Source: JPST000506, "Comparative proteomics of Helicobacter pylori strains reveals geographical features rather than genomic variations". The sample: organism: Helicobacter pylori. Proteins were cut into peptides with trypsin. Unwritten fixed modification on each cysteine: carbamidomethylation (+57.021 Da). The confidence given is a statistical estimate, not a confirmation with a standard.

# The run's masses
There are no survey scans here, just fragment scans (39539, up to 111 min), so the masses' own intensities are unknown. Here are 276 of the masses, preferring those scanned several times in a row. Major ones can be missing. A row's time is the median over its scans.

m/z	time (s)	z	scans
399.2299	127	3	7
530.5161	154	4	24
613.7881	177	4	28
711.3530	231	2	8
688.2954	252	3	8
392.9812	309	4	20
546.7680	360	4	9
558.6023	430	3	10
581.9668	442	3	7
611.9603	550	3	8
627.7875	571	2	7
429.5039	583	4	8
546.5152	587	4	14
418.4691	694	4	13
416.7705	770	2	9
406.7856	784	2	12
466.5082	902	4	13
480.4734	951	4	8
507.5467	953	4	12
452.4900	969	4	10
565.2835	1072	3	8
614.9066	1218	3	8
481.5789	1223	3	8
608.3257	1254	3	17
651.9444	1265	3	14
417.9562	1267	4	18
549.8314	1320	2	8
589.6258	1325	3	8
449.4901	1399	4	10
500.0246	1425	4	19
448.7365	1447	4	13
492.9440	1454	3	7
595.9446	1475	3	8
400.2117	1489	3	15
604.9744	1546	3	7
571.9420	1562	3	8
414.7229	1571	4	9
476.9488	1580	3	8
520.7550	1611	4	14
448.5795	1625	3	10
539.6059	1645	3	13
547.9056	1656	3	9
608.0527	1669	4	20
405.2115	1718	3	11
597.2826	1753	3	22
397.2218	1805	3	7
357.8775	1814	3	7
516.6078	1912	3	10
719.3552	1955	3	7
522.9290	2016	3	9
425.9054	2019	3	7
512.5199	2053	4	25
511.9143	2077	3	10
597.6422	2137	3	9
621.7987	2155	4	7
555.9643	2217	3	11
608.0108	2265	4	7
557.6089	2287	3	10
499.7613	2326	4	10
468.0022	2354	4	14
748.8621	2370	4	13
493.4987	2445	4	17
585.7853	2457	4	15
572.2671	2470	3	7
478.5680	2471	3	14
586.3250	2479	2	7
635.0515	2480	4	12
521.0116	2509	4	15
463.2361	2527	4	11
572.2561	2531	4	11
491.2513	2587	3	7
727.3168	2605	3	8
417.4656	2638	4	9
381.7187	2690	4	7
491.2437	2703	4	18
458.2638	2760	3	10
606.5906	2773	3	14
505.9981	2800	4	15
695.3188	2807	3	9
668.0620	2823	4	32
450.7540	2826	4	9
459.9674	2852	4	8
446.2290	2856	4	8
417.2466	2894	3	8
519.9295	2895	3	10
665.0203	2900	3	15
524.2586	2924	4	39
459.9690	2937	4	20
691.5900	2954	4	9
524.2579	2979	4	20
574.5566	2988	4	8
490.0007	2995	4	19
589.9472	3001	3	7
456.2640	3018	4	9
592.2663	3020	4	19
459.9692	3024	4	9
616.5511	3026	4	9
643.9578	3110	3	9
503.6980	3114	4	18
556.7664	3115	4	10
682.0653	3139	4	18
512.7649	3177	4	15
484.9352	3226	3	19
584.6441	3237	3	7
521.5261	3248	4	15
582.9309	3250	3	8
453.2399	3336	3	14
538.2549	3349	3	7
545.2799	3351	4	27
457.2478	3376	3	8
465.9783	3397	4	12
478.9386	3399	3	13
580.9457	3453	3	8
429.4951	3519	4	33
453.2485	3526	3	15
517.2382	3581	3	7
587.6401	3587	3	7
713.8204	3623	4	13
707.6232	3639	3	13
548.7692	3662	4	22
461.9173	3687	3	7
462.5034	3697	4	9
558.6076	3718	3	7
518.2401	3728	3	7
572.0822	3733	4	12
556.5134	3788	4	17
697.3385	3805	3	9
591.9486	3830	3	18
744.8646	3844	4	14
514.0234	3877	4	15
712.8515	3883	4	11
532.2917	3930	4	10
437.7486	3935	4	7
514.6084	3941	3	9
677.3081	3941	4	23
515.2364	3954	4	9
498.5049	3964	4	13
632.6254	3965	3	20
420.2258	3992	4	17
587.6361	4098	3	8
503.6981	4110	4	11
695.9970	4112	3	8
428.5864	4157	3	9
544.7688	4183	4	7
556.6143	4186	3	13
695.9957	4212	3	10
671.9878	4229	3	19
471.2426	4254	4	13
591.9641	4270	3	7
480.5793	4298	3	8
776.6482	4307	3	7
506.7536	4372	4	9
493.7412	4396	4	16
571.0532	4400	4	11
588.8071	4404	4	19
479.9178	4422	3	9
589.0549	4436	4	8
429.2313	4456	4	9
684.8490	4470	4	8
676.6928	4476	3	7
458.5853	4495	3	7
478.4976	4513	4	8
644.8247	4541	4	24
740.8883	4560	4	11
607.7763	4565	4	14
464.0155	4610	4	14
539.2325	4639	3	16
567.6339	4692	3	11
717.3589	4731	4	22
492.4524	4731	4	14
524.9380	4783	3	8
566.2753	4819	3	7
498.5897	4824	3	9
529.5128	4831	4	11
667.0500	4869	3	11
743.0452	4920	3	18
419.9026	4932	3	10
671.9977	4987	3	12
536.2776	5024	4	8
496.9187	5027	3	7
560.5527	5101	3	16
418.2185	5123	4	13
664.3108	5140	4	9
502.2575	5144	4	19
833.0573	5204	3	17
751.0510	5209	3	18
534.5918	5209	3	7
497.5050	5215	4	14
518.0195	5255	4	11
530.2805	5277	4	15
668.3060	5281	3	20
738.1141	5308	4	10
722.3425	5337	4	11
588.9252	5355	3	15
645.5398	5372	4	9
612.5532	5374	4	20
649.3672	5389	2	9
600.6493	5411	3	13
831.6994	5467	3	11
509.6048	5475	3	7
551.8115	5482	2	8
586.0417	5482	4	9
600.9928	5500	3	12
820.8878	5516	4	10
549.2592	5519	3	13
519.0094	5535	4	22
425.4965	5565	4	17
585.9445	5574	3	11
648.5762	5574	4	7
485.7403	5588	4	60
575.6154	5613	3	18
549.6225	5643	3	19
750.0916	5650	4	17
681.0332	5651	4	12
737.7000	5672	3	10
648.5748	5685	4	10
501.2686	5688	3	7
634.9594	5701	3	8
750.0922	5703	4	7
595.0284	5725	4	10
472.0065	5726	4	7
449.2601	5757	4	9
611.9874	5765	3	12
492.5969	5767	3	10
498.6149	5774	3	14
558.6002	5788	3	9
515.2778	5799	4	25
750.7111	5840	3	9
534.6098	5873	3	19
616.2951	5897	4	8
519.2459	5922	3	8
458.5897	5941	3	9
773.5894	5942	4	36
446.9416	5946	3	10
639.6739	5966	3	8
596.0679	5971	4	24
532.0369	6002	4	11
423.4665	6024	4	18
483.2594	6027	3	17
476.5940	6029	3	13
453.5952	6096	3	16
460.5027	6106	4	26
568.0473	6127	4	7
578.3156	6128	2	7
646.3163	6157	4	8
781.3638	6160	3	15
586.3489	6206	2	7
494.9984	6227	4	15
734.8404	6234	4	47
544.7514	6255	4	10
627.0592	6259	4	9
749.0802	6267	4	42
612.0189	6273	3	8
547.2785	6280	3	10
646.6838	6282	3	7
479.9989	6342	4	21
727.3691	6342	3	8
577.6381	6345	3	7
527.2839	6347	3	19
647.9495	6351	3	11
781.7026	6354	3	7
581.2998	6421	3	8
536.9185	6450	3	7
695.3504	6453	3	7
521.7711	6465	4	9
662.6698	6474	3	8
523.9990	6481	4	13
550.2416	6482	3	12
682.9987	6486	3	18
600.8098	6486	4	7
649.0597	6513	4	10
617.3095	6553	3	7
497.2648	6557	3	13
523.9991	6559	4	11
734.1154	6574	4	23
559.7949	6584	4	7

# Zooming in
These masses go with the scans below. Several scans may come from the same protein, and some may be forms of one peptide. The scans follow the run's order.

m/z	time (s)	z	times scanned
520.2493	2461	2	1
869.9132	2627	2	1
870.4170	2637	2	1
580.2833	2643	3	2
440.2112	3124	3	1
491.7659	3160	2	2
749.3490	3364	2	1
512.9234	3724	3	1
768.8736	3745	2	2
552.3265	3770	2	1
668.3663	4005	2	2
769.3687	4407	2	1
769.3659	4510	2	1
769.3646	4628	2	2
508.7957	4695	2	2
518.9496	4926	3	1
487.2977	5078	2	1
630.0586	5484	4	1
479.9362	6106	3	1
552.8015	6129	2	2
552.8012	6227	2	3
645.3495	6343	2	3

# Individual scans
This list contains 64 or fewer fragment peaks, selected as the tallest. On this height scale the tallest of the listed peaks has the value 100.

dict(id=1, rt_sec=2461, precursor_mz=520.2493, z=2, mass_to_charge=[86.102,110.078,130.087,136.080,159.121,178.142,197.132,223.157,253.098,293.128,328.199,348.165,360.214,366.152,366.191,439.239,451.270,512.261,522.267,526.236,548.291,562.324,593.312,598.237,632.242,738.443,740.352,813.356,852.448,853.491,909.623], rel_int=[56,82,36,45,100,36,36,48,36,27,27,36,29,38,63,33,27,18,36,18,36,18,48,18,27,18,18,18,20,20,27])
Peptide call: unidentified

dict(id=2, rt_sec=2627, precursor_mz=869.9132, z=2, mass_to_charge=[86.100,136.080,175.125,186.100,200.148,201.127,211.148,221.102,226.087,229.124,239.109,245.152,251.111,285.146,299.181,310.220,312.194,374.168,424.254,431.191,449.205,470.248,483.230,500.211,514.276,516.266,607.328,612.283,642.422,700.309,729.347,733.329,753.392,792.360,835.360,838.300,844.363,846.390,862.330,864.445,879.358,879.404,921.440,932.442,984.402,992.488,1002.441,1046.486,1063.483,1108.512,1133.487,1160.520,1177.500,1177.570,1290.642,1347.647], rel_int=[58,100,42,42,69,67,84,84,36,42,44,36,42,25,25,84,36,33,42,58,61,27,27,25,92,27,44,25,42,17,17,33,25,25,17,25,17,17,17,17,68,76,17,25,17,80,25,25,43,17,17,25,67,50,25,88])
Peptide call: EVYGINAISYDTTHR
P(correct): 99%
Protein: Nicotinate phosphoribosyltransferase (AM496_03995, A0ABD4B6H3)
Ion assignments: 175.125 [y1] | 514.276 [y4] | 792.360 [y6] | 879.404 [y7] | 992.488 [y8] | 1063.483 [y9] | 1177.570 [y10] | 1290.642 [y11] | 1347.647 [y12] | 229.124 [b2] | 449.205 [b4] | 612.283 [y5-NH3] | 1046.486 [y9-NH3] | 1160.520 [y10-NH3] | 374.168 [b3-H2O] | 431.191 [b4-H2O] | 729.347 [b7-H2O] | 201.127 [a2]

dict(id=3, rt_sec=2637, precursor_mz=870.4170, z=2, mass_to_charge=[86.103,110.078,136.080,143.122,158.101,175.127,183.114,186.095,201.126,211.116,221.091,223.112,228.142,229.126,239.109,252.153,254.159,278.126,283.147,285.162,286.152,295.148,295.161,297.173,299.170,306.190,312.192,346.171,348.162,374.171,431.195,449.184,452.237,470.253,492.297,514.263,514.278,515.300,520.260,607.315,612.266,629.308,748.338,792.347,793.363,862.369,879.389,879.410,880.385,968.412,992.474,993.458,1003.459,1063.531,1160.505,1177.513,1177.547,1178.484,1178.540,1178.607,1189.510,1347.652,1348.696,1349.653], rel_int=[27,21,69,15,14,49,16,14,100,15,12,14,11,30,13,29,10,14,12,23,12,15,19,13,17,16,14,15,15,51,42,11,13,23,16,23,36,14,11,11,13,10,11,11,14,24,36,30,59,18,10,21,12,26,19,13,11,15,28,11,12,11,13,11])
Relative to scan 2, the neutral mass is about 1.01 Da heavier. The peaks in common include that scan's b2, y4, y6, y7 and y8.
Peptide call: EVYGIN[Deamidated]AISYDTTHR
P(correct): 95%
Protein: Nicotinate phosphoribosyltransferase (AM496_03995, A0ABD4B6H3)
Ion assignments: 514.278 [y4] | 629.308 [y5] | 792.347 [y6] | 879.389 [y7] | 992.474 [y8] | 1063.531 [y9] | 1178.540 [y10] | 1348.696 [y12] | 229.126 [b2] | 748.338 [b7] | 295.148 [y2-NH3] | 612.266 [y5-NH3] | 862.369 [y7-NH3] | 1160.505 [y10-H2O] | 211.116 [b2-H2O] | 374.171 [b3-H2O] | 431.195 [b4-H2O] | 201.126 [a2]

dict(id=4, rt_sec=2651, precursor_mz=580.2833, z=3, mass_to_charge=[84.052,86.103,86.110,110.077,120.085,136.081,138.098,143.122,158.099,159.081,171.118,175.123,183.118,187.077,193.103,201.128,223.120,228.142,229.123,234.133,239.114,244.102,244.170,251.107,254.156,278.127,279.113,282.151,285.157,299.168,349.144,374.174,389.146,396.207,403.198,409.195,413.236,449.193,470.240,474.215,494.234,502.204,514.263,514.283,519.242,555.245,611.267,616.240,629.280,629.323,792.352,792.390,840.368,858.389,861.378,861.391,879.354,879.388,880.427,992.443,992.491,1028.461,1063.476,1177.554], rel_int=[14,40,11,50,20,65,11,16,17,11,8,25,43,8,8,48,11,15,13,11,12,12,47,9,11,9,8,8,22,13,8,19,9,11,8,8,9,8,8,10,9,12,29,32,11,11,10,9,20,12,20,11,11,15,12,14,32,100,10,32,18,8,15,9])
The same neutral mass as scan 2, at another charge and at about the same time. Recurring here: that scan's b4, y1, y4, y6, y7, y8, y9 and y10.
Peptide call: EVYGINAISYDTTHR
P(correct): 99%
Protein: Nicotinate phosphoribosyltransferase (AM496_03995, A0ABD4B6H3)
Ion assignments: 175.123 [y1] | 413.236 [y3] | 514.283 [y4] | 629.280 [y5] | 792.352 [y6] | 879.388 [y7] | 992.491 [y8] | 1063.476 [y9] | 1177.554 [y10] | 229.123 [b2] | 449.193 [b4] | 158.099 [y1-NH3] | 396.207 [y3-NH3] | 611.267 [y5-H2O] | 861.391 [y7-H2O] | 374.174 [b3-H2O] | 201.128 [a2] | 285.157 [GIN internal] | 299.168 [INA internal]

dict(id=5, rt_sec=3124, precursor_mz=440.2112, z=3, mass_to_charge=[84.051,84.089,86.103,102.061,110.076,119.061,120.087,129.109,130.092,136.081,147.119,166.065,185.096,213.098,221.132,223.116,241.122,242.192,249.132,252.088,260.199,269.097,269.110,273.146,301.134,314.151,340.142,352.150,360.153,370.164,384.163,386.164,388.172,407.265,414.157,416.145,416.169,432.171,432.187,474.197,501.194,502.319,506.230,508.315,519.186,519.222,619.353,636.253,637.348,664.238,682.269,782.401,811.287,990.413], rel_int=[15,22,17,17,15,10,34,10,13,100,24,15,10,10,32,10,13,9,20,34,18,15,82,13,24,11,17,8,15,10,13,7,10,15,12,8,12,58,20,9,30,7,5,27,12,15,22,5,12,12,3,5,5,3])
Peptide call: MHYSYETFLK
P(correct): 98%
Protein: Nicotinate phosphoribosyltransferase (AM496_03995, A0ABD4B6H3)
Ion assignments: 147.119 [y1] | 260.199 [y2] | 407.265 [y3] | 508.315 [y4] | 637.348 [y5] | 269.110 [b2] | 432.171 [b3] | 519.186 [b4] | 682.269 [b5] | 811.287 [b6] | 619.353 [y5-H2O] | 782.401 [y6-H2O] | 414.157 [b3-H2O] | 501.194 [b4-H2O] | 664.238 [b5-H2O]

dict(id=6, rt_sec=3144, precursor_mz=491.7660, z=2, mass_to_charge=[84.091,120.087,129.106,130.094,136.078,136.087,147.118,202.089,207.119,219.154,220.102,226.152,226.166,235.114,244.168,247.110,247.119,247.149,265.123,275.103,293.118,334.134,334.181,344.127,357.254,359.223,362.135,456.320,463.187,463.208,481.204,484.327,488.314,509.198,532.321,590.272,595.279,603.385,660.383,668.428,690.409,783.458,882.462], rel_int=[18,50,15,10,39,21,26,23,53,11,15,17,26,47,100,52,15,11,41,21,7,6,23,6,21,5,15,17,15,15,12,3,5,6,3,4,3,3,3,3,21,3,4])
Peptide call: EYSFVIPK
P(correct): 99%
Protein: Flagellar assembly factor FliW 1 (fliW1, O25769)
Ion assignments: 147.118 [y1] | 244.168 [y2] | 357.254 [y3] | 456.320 [y4] | 603.385 [y5] | 690.409 [y6] | 293.118 [b2] | 129.106 [y1-H2O] | 275.103 [b2-H2O] | 362.135 [b3-H2O] | 509.198 [b4-H2O] | 265.123 [a2] | 334.181 [SFV internal] | 136.078 [imm. Y]

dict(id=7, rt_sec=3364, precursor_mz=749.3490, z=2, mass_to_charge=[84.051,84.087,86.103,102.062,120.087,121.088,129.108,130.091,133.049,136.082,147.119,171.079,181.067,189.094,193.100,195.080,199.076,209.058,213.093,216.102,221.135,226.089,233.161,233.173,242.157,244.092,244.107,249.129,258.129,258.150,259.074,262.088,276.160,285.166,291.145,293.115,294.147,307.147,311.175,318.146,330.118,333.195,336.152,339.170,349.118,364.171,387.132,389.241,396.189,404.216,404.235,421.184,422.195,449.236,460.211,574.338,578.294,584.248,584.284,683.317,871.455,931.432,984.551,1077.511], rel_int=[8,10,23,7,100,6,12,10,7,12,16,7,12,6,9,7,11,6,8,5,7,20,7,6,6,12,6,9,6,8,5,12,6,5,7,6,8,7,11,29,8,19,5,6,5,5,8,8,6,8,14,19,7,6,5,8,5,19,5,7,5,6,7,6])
Peptide call: ENLGYEM[Oxidation]AGIAWK
P(correct): 90%
Protein: Transglycosylase SLT domain-containing protein (HGK51_04745, A0ABD7CCM2)
Ion assignments: 333.195 [y2] | 404.235 [y3] | 574.338 [y5] | 244.092 [b2] | 130.091 [y1-NH3] | 226.089 [b2-H2O] | 339.170 [b3-H2O] | 396.189 [b4-H2O] | 216.102 [a2]

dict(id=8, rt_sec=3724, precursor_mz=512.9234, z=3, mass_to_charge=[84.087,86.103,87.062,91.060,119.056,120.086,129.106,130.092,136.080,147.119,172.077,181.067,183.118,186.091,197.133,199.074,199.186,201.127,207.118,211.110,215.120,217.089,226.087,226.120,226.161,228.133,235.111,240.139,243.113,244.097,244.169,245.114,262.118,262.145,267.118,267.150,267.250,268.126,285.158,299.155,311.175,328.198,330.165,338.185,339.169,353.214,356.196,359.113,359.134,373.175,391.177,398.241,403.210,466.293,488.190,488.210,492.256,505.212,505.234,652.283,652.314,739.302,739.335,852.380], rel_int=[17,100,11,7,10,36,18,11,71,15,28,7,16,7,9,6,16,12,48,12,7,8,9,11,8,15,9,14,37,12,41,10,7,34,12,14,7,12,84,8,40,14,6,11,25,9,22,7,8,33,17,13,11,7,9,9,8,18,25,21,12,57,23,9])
Peptide call: LNGAITDLSFNEDK
P(correct): 99%
Protein: Disulfide oxidoreductase B (DsbB-like protein) membrane protein (BCM300_00616, A0A238GUY6)
Ion assignments: 147.119 [y1] | 262.145 [y2] | 391.177 [y3] | 505.234 [y4] | 652.283 [y5] | 739.335 [y6] | 852.380 [y7] | 228.133 [b2] | 285.158 [b3] | 356.196 [b4] | 129.106 [y1-H2O] | 130.092 [y1-NH3] | 245.114 [y2-NH3] | 373.175 [y3-H2O] | 488.190 [y4-NH3] | 211.110 [b2-NH3] | 267.150 [b3-H2O] | 268.126 [b3-NH3] | 338.185 [b4-H2O] | 339.169 [b4-NH3] | 328.198 [a4] | 243.113 [NGA internal] | 330.165 [ITD internal]

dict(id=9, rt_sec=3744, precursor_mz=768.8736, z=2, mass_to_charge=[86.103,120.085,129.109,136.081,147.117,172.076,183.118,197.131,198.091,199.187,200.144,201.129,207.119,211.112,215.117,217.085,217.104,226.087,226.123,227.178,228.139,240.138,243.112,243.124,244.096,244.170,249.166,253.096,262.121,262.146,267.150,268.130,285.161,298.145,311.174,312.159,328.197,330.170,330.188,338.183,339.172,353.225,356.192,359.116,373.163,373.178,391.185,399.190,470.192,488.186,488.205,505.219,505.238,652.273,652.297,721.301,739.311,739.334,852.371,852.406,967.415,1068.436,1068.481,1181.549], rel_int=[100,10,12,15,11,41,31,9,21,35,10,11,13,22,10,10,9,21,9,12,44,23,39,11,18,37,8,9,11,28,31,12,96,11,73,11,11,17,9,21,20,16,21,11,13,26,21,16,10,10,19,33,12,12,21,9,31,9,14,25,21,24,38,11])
The same neutral mass as scan 8, in a different charge state and at about the same time. The peaks in common include scan 8's b2, b3, b4, y1, y2, y3, y5 and y6.
Peptide call: LNGAITDLSFNEDK
P(correct): 99%
Protein: Disulfide oxidoreductase B (DsbB-like protein) membrane protein (BCM300_00616, A0A238GUY6)
Ion assignments: 147.117 [y1] | 262.146 [y2] | 391.185 [y3] | 505.219 [y4] | 652.297 [y5] | 739.334 [y6] | 852.406 [y7] | 967.415 [y8] | 1068.481 [y9] | 1181.549 [y10] | 228.139 [b2] | 285.161 [b3] | 356.192 [b4] | 373.178 [y3-H2O] | 488.205 [y4-NH3] | 721.301 [y6-H2O] | 211.112 [b2-NH3] | 267.150 [b3-H2O] | 268.130 [b3-NH3] | 338.183 [b4-H2O] | 339.172 [b4-NH3] | 200.144 [a2] | 328.197 [a4] | 243.112 [NGA internal] | 312.159 [ITD-H2O internal] | 330.170 [ITD internal] | 359.116 [NED internal]

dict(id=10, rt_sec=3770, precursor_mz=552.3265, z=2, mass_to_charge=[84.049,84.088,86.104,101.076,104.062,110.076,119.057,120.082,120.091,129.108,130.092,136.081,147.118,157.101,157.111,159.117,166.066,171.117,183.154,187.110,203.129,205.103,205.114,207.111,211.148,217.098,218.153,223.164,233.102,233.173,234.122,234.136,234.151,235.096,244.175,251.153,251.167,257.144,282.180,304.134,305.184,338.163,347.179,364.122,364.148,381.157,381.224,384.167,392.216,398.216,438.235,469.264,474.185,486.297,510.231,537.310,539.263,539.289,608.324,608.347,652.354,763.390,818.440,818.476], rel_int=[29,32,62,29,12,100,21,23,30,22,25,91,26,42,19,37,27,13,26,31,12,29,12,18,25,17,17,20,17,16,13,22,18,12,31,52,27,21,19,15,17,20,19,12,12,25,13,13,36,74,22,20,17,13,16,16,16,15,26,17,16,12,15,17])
Peptide call: SVVPLAVGFSK
P(correct): 90%
Protein: DedA family protein (B0X69_07565, A0A439BCY1)
Ion assignments: 147.118 [y1] | 234.151 [y2] | 381.224 [y3] | 438.235 [y4] | 537.310 [y5] | 608.347 [y6] | 818.476 [y8] | 187.110 [b2] | 130.092 [y1-NH3] | 159.117 [a2] | 120.082 [imm. F]

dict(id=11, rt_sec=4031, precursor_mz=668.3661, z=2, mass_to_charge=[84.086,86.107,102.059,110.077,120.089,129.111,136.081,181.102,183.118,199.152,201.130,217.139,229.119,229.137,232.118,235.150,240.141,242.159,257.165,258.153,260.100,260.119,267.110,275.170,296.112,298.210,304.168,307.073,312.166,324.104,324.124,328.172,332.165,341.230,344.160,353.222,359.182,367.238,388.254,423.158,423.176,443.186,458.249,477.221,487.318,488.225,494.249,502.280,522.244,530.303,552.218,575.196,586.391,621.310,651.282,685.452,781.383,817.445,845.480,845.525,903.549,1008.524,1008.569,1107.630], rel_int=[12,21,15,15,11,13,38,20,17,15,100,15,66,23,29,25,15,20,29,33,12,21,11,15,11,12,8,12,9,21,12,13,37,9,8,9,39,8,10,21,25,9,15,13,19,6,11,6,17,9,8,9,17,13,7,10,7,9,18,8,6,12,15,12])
Peptide call: VEVYCVVVLQK
P(correct): 99%
Protein: Flagellar assembly factor FliW 1 (fliW1, O25769)
Ion assignments: 275.170 [y2] | 388.254 [y3] | 487.318 [y4] | 586.391 [y5] | 685.452 [y6] | 845.480 [y7] | 1008.569 [y8] | 1107.630 [y9] | 229.119 [b2] | 651.282 [b5] | 257.165 [y2-H2O] | 258.153 [y2-NH3] | 201.130 [a2] | 298.210 [VVV internal] | 458.249 [CVVV internal] | 522.244 [VYCV internal] | 552.218 [EVYC internal]

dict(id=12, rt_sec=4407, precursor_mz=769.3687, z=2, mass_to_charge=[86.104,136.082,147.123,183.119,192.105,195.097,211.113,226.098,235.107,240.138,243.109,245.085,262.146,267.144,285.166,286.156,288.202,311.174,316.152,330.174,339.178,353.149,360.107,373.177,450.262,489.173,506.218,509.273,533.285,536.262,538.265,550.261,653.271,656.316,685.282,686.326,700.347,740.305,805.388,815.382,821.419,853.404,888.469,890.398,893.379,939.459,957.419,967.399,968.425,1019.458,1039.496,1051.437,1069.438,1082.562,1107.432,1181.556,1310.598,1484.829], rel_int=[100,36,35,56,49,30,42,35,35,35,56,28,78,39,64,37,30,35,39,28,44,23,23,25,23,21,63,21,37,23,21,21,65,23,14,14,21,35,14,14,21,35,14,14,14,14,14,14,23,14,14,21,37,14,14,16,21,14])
Against scan 8, this peptide measures about 0.97 Da heavier. Shared peaks include scan 8's b3 and y2. Moved by the same mass: that scan's y4 to 506.218, y5 to 653.271, y6 to 740.305.
Peptide call: LNGAITDLSFN[Deamidated]EDK
P(correct): 95%
Protein: Disulfide oxidoreductase B (DsbB-like protein) membrane protein (BCM300_00616, A0A238GUY6)
Ion assignments: 262.146 [y2] | 506.218 [y4] | 653.271 [y5] | 740.305 [y6] | 853.404 [y7] | 968.425 [y8] | 1069.438 [y9] | 1310.598 [y12] | 285.166 [b3] | 373.177 [y3-H2O] | 489.173 [y4-NH3] | 1051.437 [y9-H2O] | 211.113 [b2-NH3] | 267.144 [b3-H2O] | 339.178 [b4-NH3] | 243.109 [NGA internal] | 316.152 [DLS internal] | 360.107 [N[Deamidated]ED internal]

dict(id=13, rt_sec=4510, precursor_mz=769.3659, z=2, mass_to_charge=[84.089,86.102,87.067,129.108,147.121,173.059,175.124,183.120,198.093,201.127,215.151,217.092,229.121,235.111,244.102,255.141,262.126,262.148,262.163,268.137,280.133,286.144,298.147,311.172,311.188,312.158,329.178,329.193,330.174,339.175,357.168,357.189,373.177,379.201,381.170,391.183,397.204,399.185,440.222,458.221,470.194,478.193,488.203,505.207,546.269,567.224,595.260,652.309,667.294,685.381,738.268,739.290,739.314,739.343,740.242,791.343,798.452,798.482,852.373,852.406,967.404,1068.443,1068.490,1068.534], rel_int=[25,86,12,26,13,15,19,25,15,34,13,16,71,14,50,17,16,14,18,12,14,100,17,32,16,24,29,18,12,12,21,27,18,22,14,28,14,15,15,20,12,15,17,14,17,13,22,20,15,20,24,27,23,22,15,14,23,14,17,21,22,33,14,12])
Relative to scan 8, the neutral mass is about 0.97 Da heavier. The peaks in common include that scan's y2 and y3. Shifted by that mass: that scan's b4 to 357.168.
Peptide call: LN[Deamidated]GAITDLSFNEDK
P(correct): 98%
Protein: Disulfide oxidoreductase B (DsbB-like protein) membrane protein (BCM300_00616, A0A238GUY6)
Ion assignments: 262.148 [y2] | 391.183 [y3] | 505.207 [y4] | 652.309 [y5] | 739.314 [y6] | 852.406 [y7] | 967.404 [y8] | 1068.490 [y9] | 229.121 [b2] | 286.144 [b3] | 357.168 [b4] | 373.177 [y3-H2O] | 488.203 [y4-NH3] | 268.137 [b3-H2O] | 339.175 [b4-H2O] | 201.127 [a2] | 329.178 [a4] | 478.193 [SFNE internal]

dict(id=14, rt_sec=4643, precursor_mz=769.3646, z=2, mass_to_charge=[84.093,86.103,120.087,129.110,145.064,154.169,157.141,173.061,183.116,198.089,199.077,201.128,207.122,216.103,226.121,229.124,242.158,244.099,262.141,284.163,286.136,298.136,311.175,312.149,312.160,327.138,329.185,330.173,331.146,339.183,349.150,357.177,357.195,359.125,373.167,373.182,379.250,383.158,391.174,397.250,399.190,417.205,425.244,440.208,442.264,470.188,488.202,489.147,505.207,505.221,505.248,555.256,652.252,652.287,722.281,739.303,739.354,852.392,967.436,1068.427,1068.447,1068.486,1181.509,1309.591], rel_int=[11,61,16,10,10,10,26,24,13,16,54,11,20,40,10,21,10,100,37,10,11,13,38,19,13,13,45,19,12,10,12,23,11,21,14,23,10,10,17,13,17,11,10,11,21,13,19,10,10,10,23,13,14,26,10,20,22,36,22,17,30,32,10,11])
Same precursor as scan 13, but 2 min later. Shared peaks include that scan's b2, b3, b4, y2, y3, y6, y7 and y9.
Peptide call: LN[Deamidated]GAITDLSFNEDK
P(correct): 98%
Protein: Disulfide oxidoreductase B (DsbB-like protein) membrane protein (BCM300_00616, A0A238GUY6)
Ion assignments: 262.141 [y2] | 391.174 [y3] | 505.221 [y4] | 652.287 [y5] | 739.303 [y6] | 852.392 [y7] | 967.436 [y8] | 1068.486 [y9] | 1309.591 [y12] | 229.124 [b2] | 286.136 [b3] | 357.177 [b4] | 373.167 [y3-H2O] | 488.202 [y4-NH3] | 722.281 [y6-NH3] | 201.128 [a2] | 349.150 [SFN internal]

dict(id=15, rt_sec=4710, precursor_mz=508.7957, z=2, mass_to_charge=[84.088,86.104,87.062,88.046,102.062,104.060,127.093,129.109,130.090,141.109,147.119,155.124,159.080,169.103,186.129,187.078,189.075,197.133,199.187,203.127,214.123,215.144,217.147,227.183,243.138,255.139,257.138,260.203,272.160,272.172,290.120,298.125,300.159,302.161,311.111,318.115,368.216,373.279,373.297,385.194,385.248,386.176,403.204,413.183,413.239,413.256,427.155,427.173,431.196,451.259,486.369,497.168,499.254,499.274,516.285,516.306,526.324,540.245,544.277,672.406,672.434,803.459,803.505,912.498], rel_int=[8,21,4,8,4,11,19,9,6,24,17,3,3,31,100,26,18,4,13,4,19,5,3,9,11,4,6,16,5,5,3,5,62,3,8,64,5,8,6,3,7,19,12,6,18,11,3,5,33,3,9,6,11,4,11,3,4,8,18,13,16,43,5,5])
Peptide call: NVMGELLIK
P(correct): 99%
Protein: Transglycosylase SLT domain-containing protein (HGK51_04745, A0ABD7CCM2)
Ion assignments: 147.119 [y1] | 260.203 [y2] | 373.279 [y3] | 486.369 [y4] | 672.434 [y6] | 803.459 [y7] | 214.123 [b2] | 130.090 [y1-NH3] | 186.129 [a2] | 300.159 [GEL internal] | 318.115 [MGE internal] | 413.239 [GELL internal] | 431.196 [MGEL internal]

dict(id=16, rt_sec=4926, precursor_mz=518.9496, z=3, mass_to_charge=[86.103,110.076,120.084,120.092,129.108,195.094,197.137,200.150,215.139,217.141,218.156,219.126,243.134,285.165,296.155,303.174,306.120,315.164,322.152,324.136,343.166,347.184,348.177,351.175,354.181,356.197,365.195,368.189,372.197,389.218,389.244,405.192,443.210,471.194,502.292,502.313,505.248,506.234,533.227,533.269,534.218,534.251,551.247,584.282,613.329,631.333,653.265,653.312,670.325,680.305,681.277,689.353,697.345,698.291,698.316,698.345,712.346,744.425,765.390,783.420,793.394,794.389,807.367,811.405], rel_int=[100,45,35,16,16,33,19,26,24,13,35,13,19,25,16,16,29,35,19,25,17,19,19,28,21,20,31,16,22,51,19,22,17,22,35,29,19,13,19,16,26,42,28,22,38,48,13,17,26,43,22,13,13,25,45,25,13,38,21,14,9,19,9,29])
Peptide call: QVHGEFLLELGNAK
P(correct): 99%
Protein: Disulfide oxidoreductase B (DsbB-like protein) membrane protein (BCM300_00616, A0A238GUY6)
Ion assignments: 218.156 [y2] | 389.218 [y4] | 502.292 [y5] | 631.333 [y6] | 744.425 [y7] | 365.195 [b3] | 551.247 [b5] | 698.316 [b6] | 811.405 [b7] | 315.164 [y3-NH3] | 372.197 [y4-NH3] | 243.134 [y5-NH3++] | 613.329 [y6-H2O] | 347.184 [b3-H2O] | 348.177 [b3-NH3] | 405.192 [b4-NH3] | 533.227 [b5-H2O] | 534.218 [b5-NH3] | 680.305 [b6-H2O] | 681.277 [b6-NH3] | 793.394 [b7-H2O] | 794.389 [b7-NH3] | 670.325 [a6] | 783.420 [a7] | 356.197 [LGNA internal] | 471.194 [HGEF internal]

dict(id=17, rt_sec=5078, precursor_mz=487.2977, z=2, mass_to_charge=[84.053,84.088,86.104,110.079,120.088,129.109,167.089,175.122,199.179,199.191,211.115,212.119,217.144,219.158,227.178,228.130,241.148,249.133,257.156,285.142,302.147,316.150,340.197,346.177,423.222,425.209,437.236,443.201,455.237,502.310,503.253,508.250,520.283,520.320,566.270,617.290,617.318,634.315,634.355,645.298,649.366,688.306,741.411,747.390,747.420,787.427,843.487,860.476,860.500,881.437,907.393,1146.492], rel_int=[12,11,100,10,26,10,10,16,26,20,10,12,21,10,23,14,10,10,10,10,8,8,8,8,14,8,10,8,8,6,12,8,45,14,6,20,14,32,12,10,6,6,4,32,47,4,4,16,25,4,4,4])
Peptide call: ILINPFTR
P(correct): 99%
Protein: Glycosyltransferase 9 family protein (BB432_07720, A0AAX0RIE2)
Ion assignments: 175.122 [y1] | 423.222 [y3] | 520.283 [y4] | 634.315 [y5] | 747.420 [y6] | 860.500 [y7] | 227.178 [b2] | 503.253 [y4-NH3] | 617.318 [y5-NH3] | 843.487 [y7-NH3] | 199.179 [a2] | 346.177 [PFT internal]

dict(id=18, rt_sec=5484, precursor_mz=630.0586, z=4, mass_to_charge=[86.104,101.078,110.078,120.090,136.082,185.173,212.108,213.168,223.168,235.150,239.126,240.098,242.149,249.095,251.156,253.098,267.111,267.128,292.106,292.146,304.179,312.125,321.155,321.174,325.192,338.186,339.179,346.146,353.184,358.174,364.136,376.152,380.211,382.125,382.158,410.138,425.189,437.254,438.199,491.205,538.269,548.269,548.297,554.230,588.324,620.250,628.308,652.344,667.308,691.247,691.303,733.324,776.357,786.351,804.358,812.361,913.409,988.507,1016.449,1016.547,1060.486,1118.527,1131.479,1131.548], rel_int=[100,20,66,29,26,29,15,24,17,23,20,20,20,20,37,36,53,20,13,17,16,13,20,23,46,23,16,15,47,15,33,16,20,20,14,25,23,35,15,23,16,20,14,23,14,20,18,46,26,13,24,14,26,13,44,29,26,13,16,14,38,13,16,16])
Peptide call: EGALVLATHDEHLAFTCSQVYR
P(correct): 90%
Protein: ABC transporter ATP-binding protein (DD776_01335, A0A2A6T4K2)
Ion assignments: 338.186 [y2] | 437.254 [y3] | 652.344 [y5] | 812.361 [y6] | 913.409 [y7] | 1060.486 [y8] | 1131.548 [y9] | 321.155 [y2-NH3] | 548.269 [y4-NH3] | 804.358 [y13-H2O++] | 240.098 [b3-H2O] | 353.184 [b4-H2O] | 1118.527 [b11-H2O] | 628.308 [b12-H2O++] | 242.149 [GAL internal]

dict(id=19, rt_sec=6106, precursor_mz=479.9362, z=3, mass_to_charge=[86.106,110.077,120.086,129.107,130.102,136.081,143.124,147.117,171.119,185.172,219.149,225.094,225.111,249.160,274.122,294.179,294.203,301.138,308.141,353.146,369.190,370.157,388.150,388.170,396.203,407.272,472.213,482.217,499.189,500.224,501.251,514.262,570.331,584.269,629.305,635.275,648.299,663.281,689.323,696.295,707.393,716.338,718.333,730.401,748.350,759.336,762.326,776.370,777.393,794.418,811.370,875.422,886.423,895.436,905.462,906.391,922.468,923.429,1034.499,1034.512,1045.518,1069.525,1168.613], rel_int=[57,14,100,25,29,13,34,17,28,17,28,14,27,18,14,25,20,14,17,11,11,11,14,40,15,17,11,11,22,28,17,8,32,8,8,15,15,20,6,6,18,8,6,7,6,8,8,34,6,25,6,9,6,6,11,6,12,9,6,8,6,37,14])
Peptide call: VGIVFQSHYLFK
P(correct): 99%
Protein: ABC transporter ATP-binding protein (DD776_01335, A0A2A6T4K2)
Ion assignments: 147.117 [y1] | 294.179 [y2] | 407.272 [y3] | 570.331 [y4] | 707.393 [y5] | 794.418 [y6] | 922.468 [y7] | 1069.525 [y8] | 1168.613 [y9] | 777.393 [y6-NH3] | 905.462 [y7-NH3] | 129.107 [a2] | 500.224 [FQSH internal] | 501.251 [SHYL internal]

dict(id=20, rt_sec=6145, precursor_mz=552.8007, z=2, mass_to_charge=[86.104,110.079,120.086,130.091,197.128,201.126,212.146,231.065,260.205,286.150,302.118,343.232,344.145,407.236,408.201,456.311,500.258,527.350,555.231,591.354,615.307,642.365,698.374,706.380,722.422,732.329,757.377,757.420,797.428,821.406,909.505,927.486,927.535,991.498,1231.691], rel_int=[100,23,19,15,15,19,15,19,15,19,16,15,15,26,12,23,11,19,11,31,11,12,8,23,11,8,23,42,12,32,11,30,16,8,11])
Peptide call: LGLDDALM[Oxidation]LK
P(correct): 99%
Protein: Probable nicotinate-nucleotide pyrophosphorylase [carboxylating] (nadC, O25909)
Ion assignments: 407.236 [y3] | 591.354 [y5] | 706.380 [y6] | 821.406 [y7] | 991.498 [y9] | 698.374 [b7] | 343.232 [y3-CH4SO] | 456.311 [y4-CH4SO] | 527.350 [y5-CH4SO] | 757.420 [y7-CH4SO] | 344.145 [LDD internal]

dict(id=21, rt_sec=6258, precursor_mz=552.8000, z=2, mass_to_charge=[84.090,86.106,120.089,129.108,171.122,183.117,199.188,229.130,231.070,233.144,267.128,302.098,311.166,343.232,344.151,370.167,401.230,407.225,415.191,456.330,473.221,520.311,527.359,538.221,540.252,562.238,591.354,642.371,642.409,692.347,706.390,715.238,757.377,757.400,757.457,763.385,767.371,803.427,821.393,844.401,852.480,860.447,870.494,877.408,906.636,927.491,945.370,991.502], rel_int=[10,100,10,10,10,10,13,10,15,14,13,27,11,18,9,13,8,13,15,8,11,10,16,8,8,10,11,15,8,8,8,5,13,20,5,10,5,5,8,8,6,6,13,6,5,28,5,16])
Same precursor as scan 20, but 2 min later. Shared peaks include that scan's y3, y5, y6, y7 and y9.
Peptide call: LGLDDALM[Oxidation]LK
P(correct): 90%
Protein: Probable nicotinate-nucleotide pyrophosphorylase [carboxylating] (nadC, O25909)
Ion assignments: 407.225 [y3] | 520.311 [y4] | 591.354 [y5] | 706.390 [y6] | 821.393 [y7] | 991.502 [y9] | 343.232 [y3-CH4SO] | 642.371 [y6-CH4SO] | 757.400 [y7-CH4SO] | 870.494 [y8-CH4SO]

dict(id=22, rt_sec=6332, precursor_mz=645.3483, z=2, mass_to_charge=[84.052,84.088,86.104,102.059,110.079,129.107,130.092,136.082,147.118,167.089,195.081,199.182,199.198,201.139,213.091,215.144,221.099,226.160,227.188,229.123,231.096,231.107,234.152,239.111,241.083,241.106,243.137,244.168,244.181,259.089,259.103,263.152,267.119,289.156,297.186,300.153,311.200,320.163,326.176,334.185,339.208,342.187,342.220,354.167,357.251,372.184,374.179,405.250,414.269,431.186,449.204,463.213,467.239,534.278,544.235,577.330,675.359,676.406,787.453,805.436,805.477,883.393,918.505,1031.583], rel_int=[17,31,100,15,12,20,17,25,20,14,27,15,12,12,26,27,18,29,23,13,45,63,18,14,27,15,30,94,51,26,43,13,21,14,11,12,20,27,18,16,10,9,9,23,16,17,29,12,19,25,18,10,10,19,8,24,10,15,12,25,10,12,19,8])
Peptide call: EEILEVYGLPK
P(correct): 99%
Protein: Disulfide oxidoreductase B (DsbB-like protein) membrane protein (BCM300_00616, A0A238GUY6)
Ion assignments: 147.118 [y1] | 244.168 [y2] | 357.251 [y3] | 414.269 [y4] | 577.330 [y5] | 676.406 [y6] | 805.436 [y7] | 918.505 [y8] | 1031.583 [y9] | 259.089 [b2] | 372.184 [b3] | 787.453 [y7-H2O] | 241.083 [b2-H2O] | 354.167 [b3-H2O] | 467.239 [b4-H2O] | 102.059 [a1] | 231.096 [a2] | 320.163 [VYG internal] | 449.204 [EVYG internal]

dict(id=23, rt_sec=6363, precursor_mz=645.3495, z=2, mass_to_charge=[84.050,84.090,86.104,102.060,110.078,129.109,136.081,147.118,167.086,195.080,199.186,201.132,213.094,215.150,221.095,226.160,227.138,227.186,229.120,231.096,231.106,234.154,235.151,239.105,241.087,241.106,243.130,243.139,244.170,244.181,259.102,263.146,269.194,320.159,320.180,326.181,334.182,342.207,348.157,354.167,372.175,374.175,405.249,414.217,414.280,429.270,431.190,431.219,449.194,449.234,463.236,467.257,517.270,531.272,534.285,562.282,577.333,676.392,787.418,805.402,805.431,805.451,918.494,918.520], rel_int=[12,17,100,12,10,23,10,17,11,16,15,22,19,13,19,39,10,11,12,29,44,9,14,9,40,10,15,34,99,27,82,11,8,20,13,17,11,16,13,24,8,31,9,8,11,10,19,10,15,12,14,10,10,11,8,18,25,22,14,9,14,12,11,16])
The same precursor as scan 22. Shared peaks include scan 22's b3, y1, y2, y4, y5, y6, y7 and y8.
Peptide call: EEILEVYGLPK
P(correct): 99%
Protein: Disulfide oxidoreductase B (DsbB-like protein) membrane protein (BCM300_00616, A0A238GUY6)
Ion assignments: 147.118 [y1] | 244.170 [y2] | 414.280 [y4] | 577.333 [y5] | 676.392 [y6] | 805.451 [y7] | 918.520 [y8] | 259.102 [b2] | 372.175 [b3] | 226.160 [y2-H2O] | 227.138 [y2-NH3] | 787.418 [y7-H2O] | 241.087 [b2-H2O] | 354.167 [b3-H2O] | 467.257 [b4-H2O] | 102.060 [a1] | 231.096 [a2] | 320.159 [VYG internal] | 334.182 [YGL internal] | 342.207 [LEV internal]

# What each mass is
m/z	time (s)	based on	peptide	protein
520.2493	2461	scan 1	no label	-
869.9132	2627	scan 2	EVYGINAISYDTTHR	Nicotinate phosphoribosyltransferase (A0ABD4B6H3)
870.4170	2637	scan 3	EVYGIN[Deamidated]AISYDTTHR	Nicotinate phosphoribosyltransferase (A0ABD4B6H3)
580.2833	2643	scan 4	EVYGINAISYDTTHR	Nicotinate phosphoribosyltransferase (A0ABD4B6H3)
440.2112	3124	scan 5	MHYSYETFLK	Nicotinate phosphoribosyltransferase (A0ABD4B6H3)
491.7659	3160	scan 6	EYSFVIPK	fliW1
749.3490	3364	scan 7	ENLGYEM[Oxidation]AGIAWK	Transglycosylase SLT domain-containing protein (A0ABD7CCM2)
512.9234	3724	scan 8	LNGAITDLSFNEDK	Disulfide oxidoreductase B (DsbB-like protein) membrane protein (A0A238GUY6)
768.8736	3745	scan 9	LNGAITDLSFNEDK	Disulfide oxidoreductase B (DsbB-like protein) membrane protein (A0A238GUY6)
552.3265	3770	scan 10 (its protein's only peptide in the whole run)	SVVPLAVGFSK	DedA family protein (A0A439BCY1) (rests on one peptide)
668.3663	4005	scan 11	VEVYCVVVLQK	fliW1
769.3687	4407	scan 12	LNGAITDLSFN[Deamidated]EDK	Disulfide oxidoreductase B (DsbB-like protein) membrane protein (A0A238GUY6)
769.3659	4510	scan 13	LN[Deamidated]GAITDLSFNEDK	Disulfide oxidoreductase B (DsbB-like protein) membrane protein (A0A238GUY6)
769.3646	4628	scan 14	LN[Deamidated]GAITDLSFNEDK	Disulfide oxidoreductase B (DsbB-like protein) membrane protein (A0A238GUY6)
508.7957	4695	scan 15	NVMGELLIK	Transglycosylase SLT domain-containing protein (A0ABD7CCM2)
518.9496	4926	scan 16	QVHGEFLLELGNAK	Disulfide oxidoreductase B (DsbB-like protein) membrane protein (A0A238GUY6)
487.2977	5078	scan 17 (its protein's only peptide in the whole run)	ILINPFTR	Glycosyltransferase 9 family protein (A0AAX0RIE2) (rests on one peptide)
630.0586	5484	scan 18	EGALVLATHDEHLAFTCSQVYR	ABC transporter ATP-binding protein (A0A2A6T4K2)
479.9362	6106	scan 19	VGIVFQSHYLFK	ABC transporter ATP-binding protein (A0A2A6T4K2)
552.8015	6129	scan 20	LGLDDALM[Oxidation]LK	nadC
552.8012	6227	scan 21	LGLDDALM[Oxidation]LK	nadC
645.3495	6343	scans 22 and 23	EEILEVYGLPK	Disulfide oxidoreductase B (DsbB-like protein) membrane protein (A0A238GUY6)

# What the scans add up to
- Scans 2, 3, 4 and 5: 2 peptides of Nicotinate phosphoribosyltransferase (AM496_03995, A0ABD4B6H3). These scans cover residues 1-10 and 51-65 of its 153 residues.
- Scans 6 and 11: 2 peptides of Flagellar assembly factor FliW 1 (fliW1, O25769). These scans cover residues 52-59 and 73-83 of its 135 residues.
- Scans 7 and 15: 2 peptides of Transglycosylase SLT domain-containing protein (HGK51_04745, A0ABD7CCM2). These scans cover residues 84-96 and 136-144 of its 355 residues.
- Scans 8, 9, 12, 13, 14, 16, 22 and 23: 3 peptides of Disulfide oxidoreductase B (DsbB-like protein) membrane protein (BCM300_00616, A0A238GUY6). These scans cover residues 248-261, 395-408 and 448-458 of its 490 residues.
- Scans 18 and 19: 2 peptides of ABC transporter ATP-binding protein (DD776_01335, A0A2A6T4K2). These scans cover residues 81-92 and 182-203 of its 213 residues.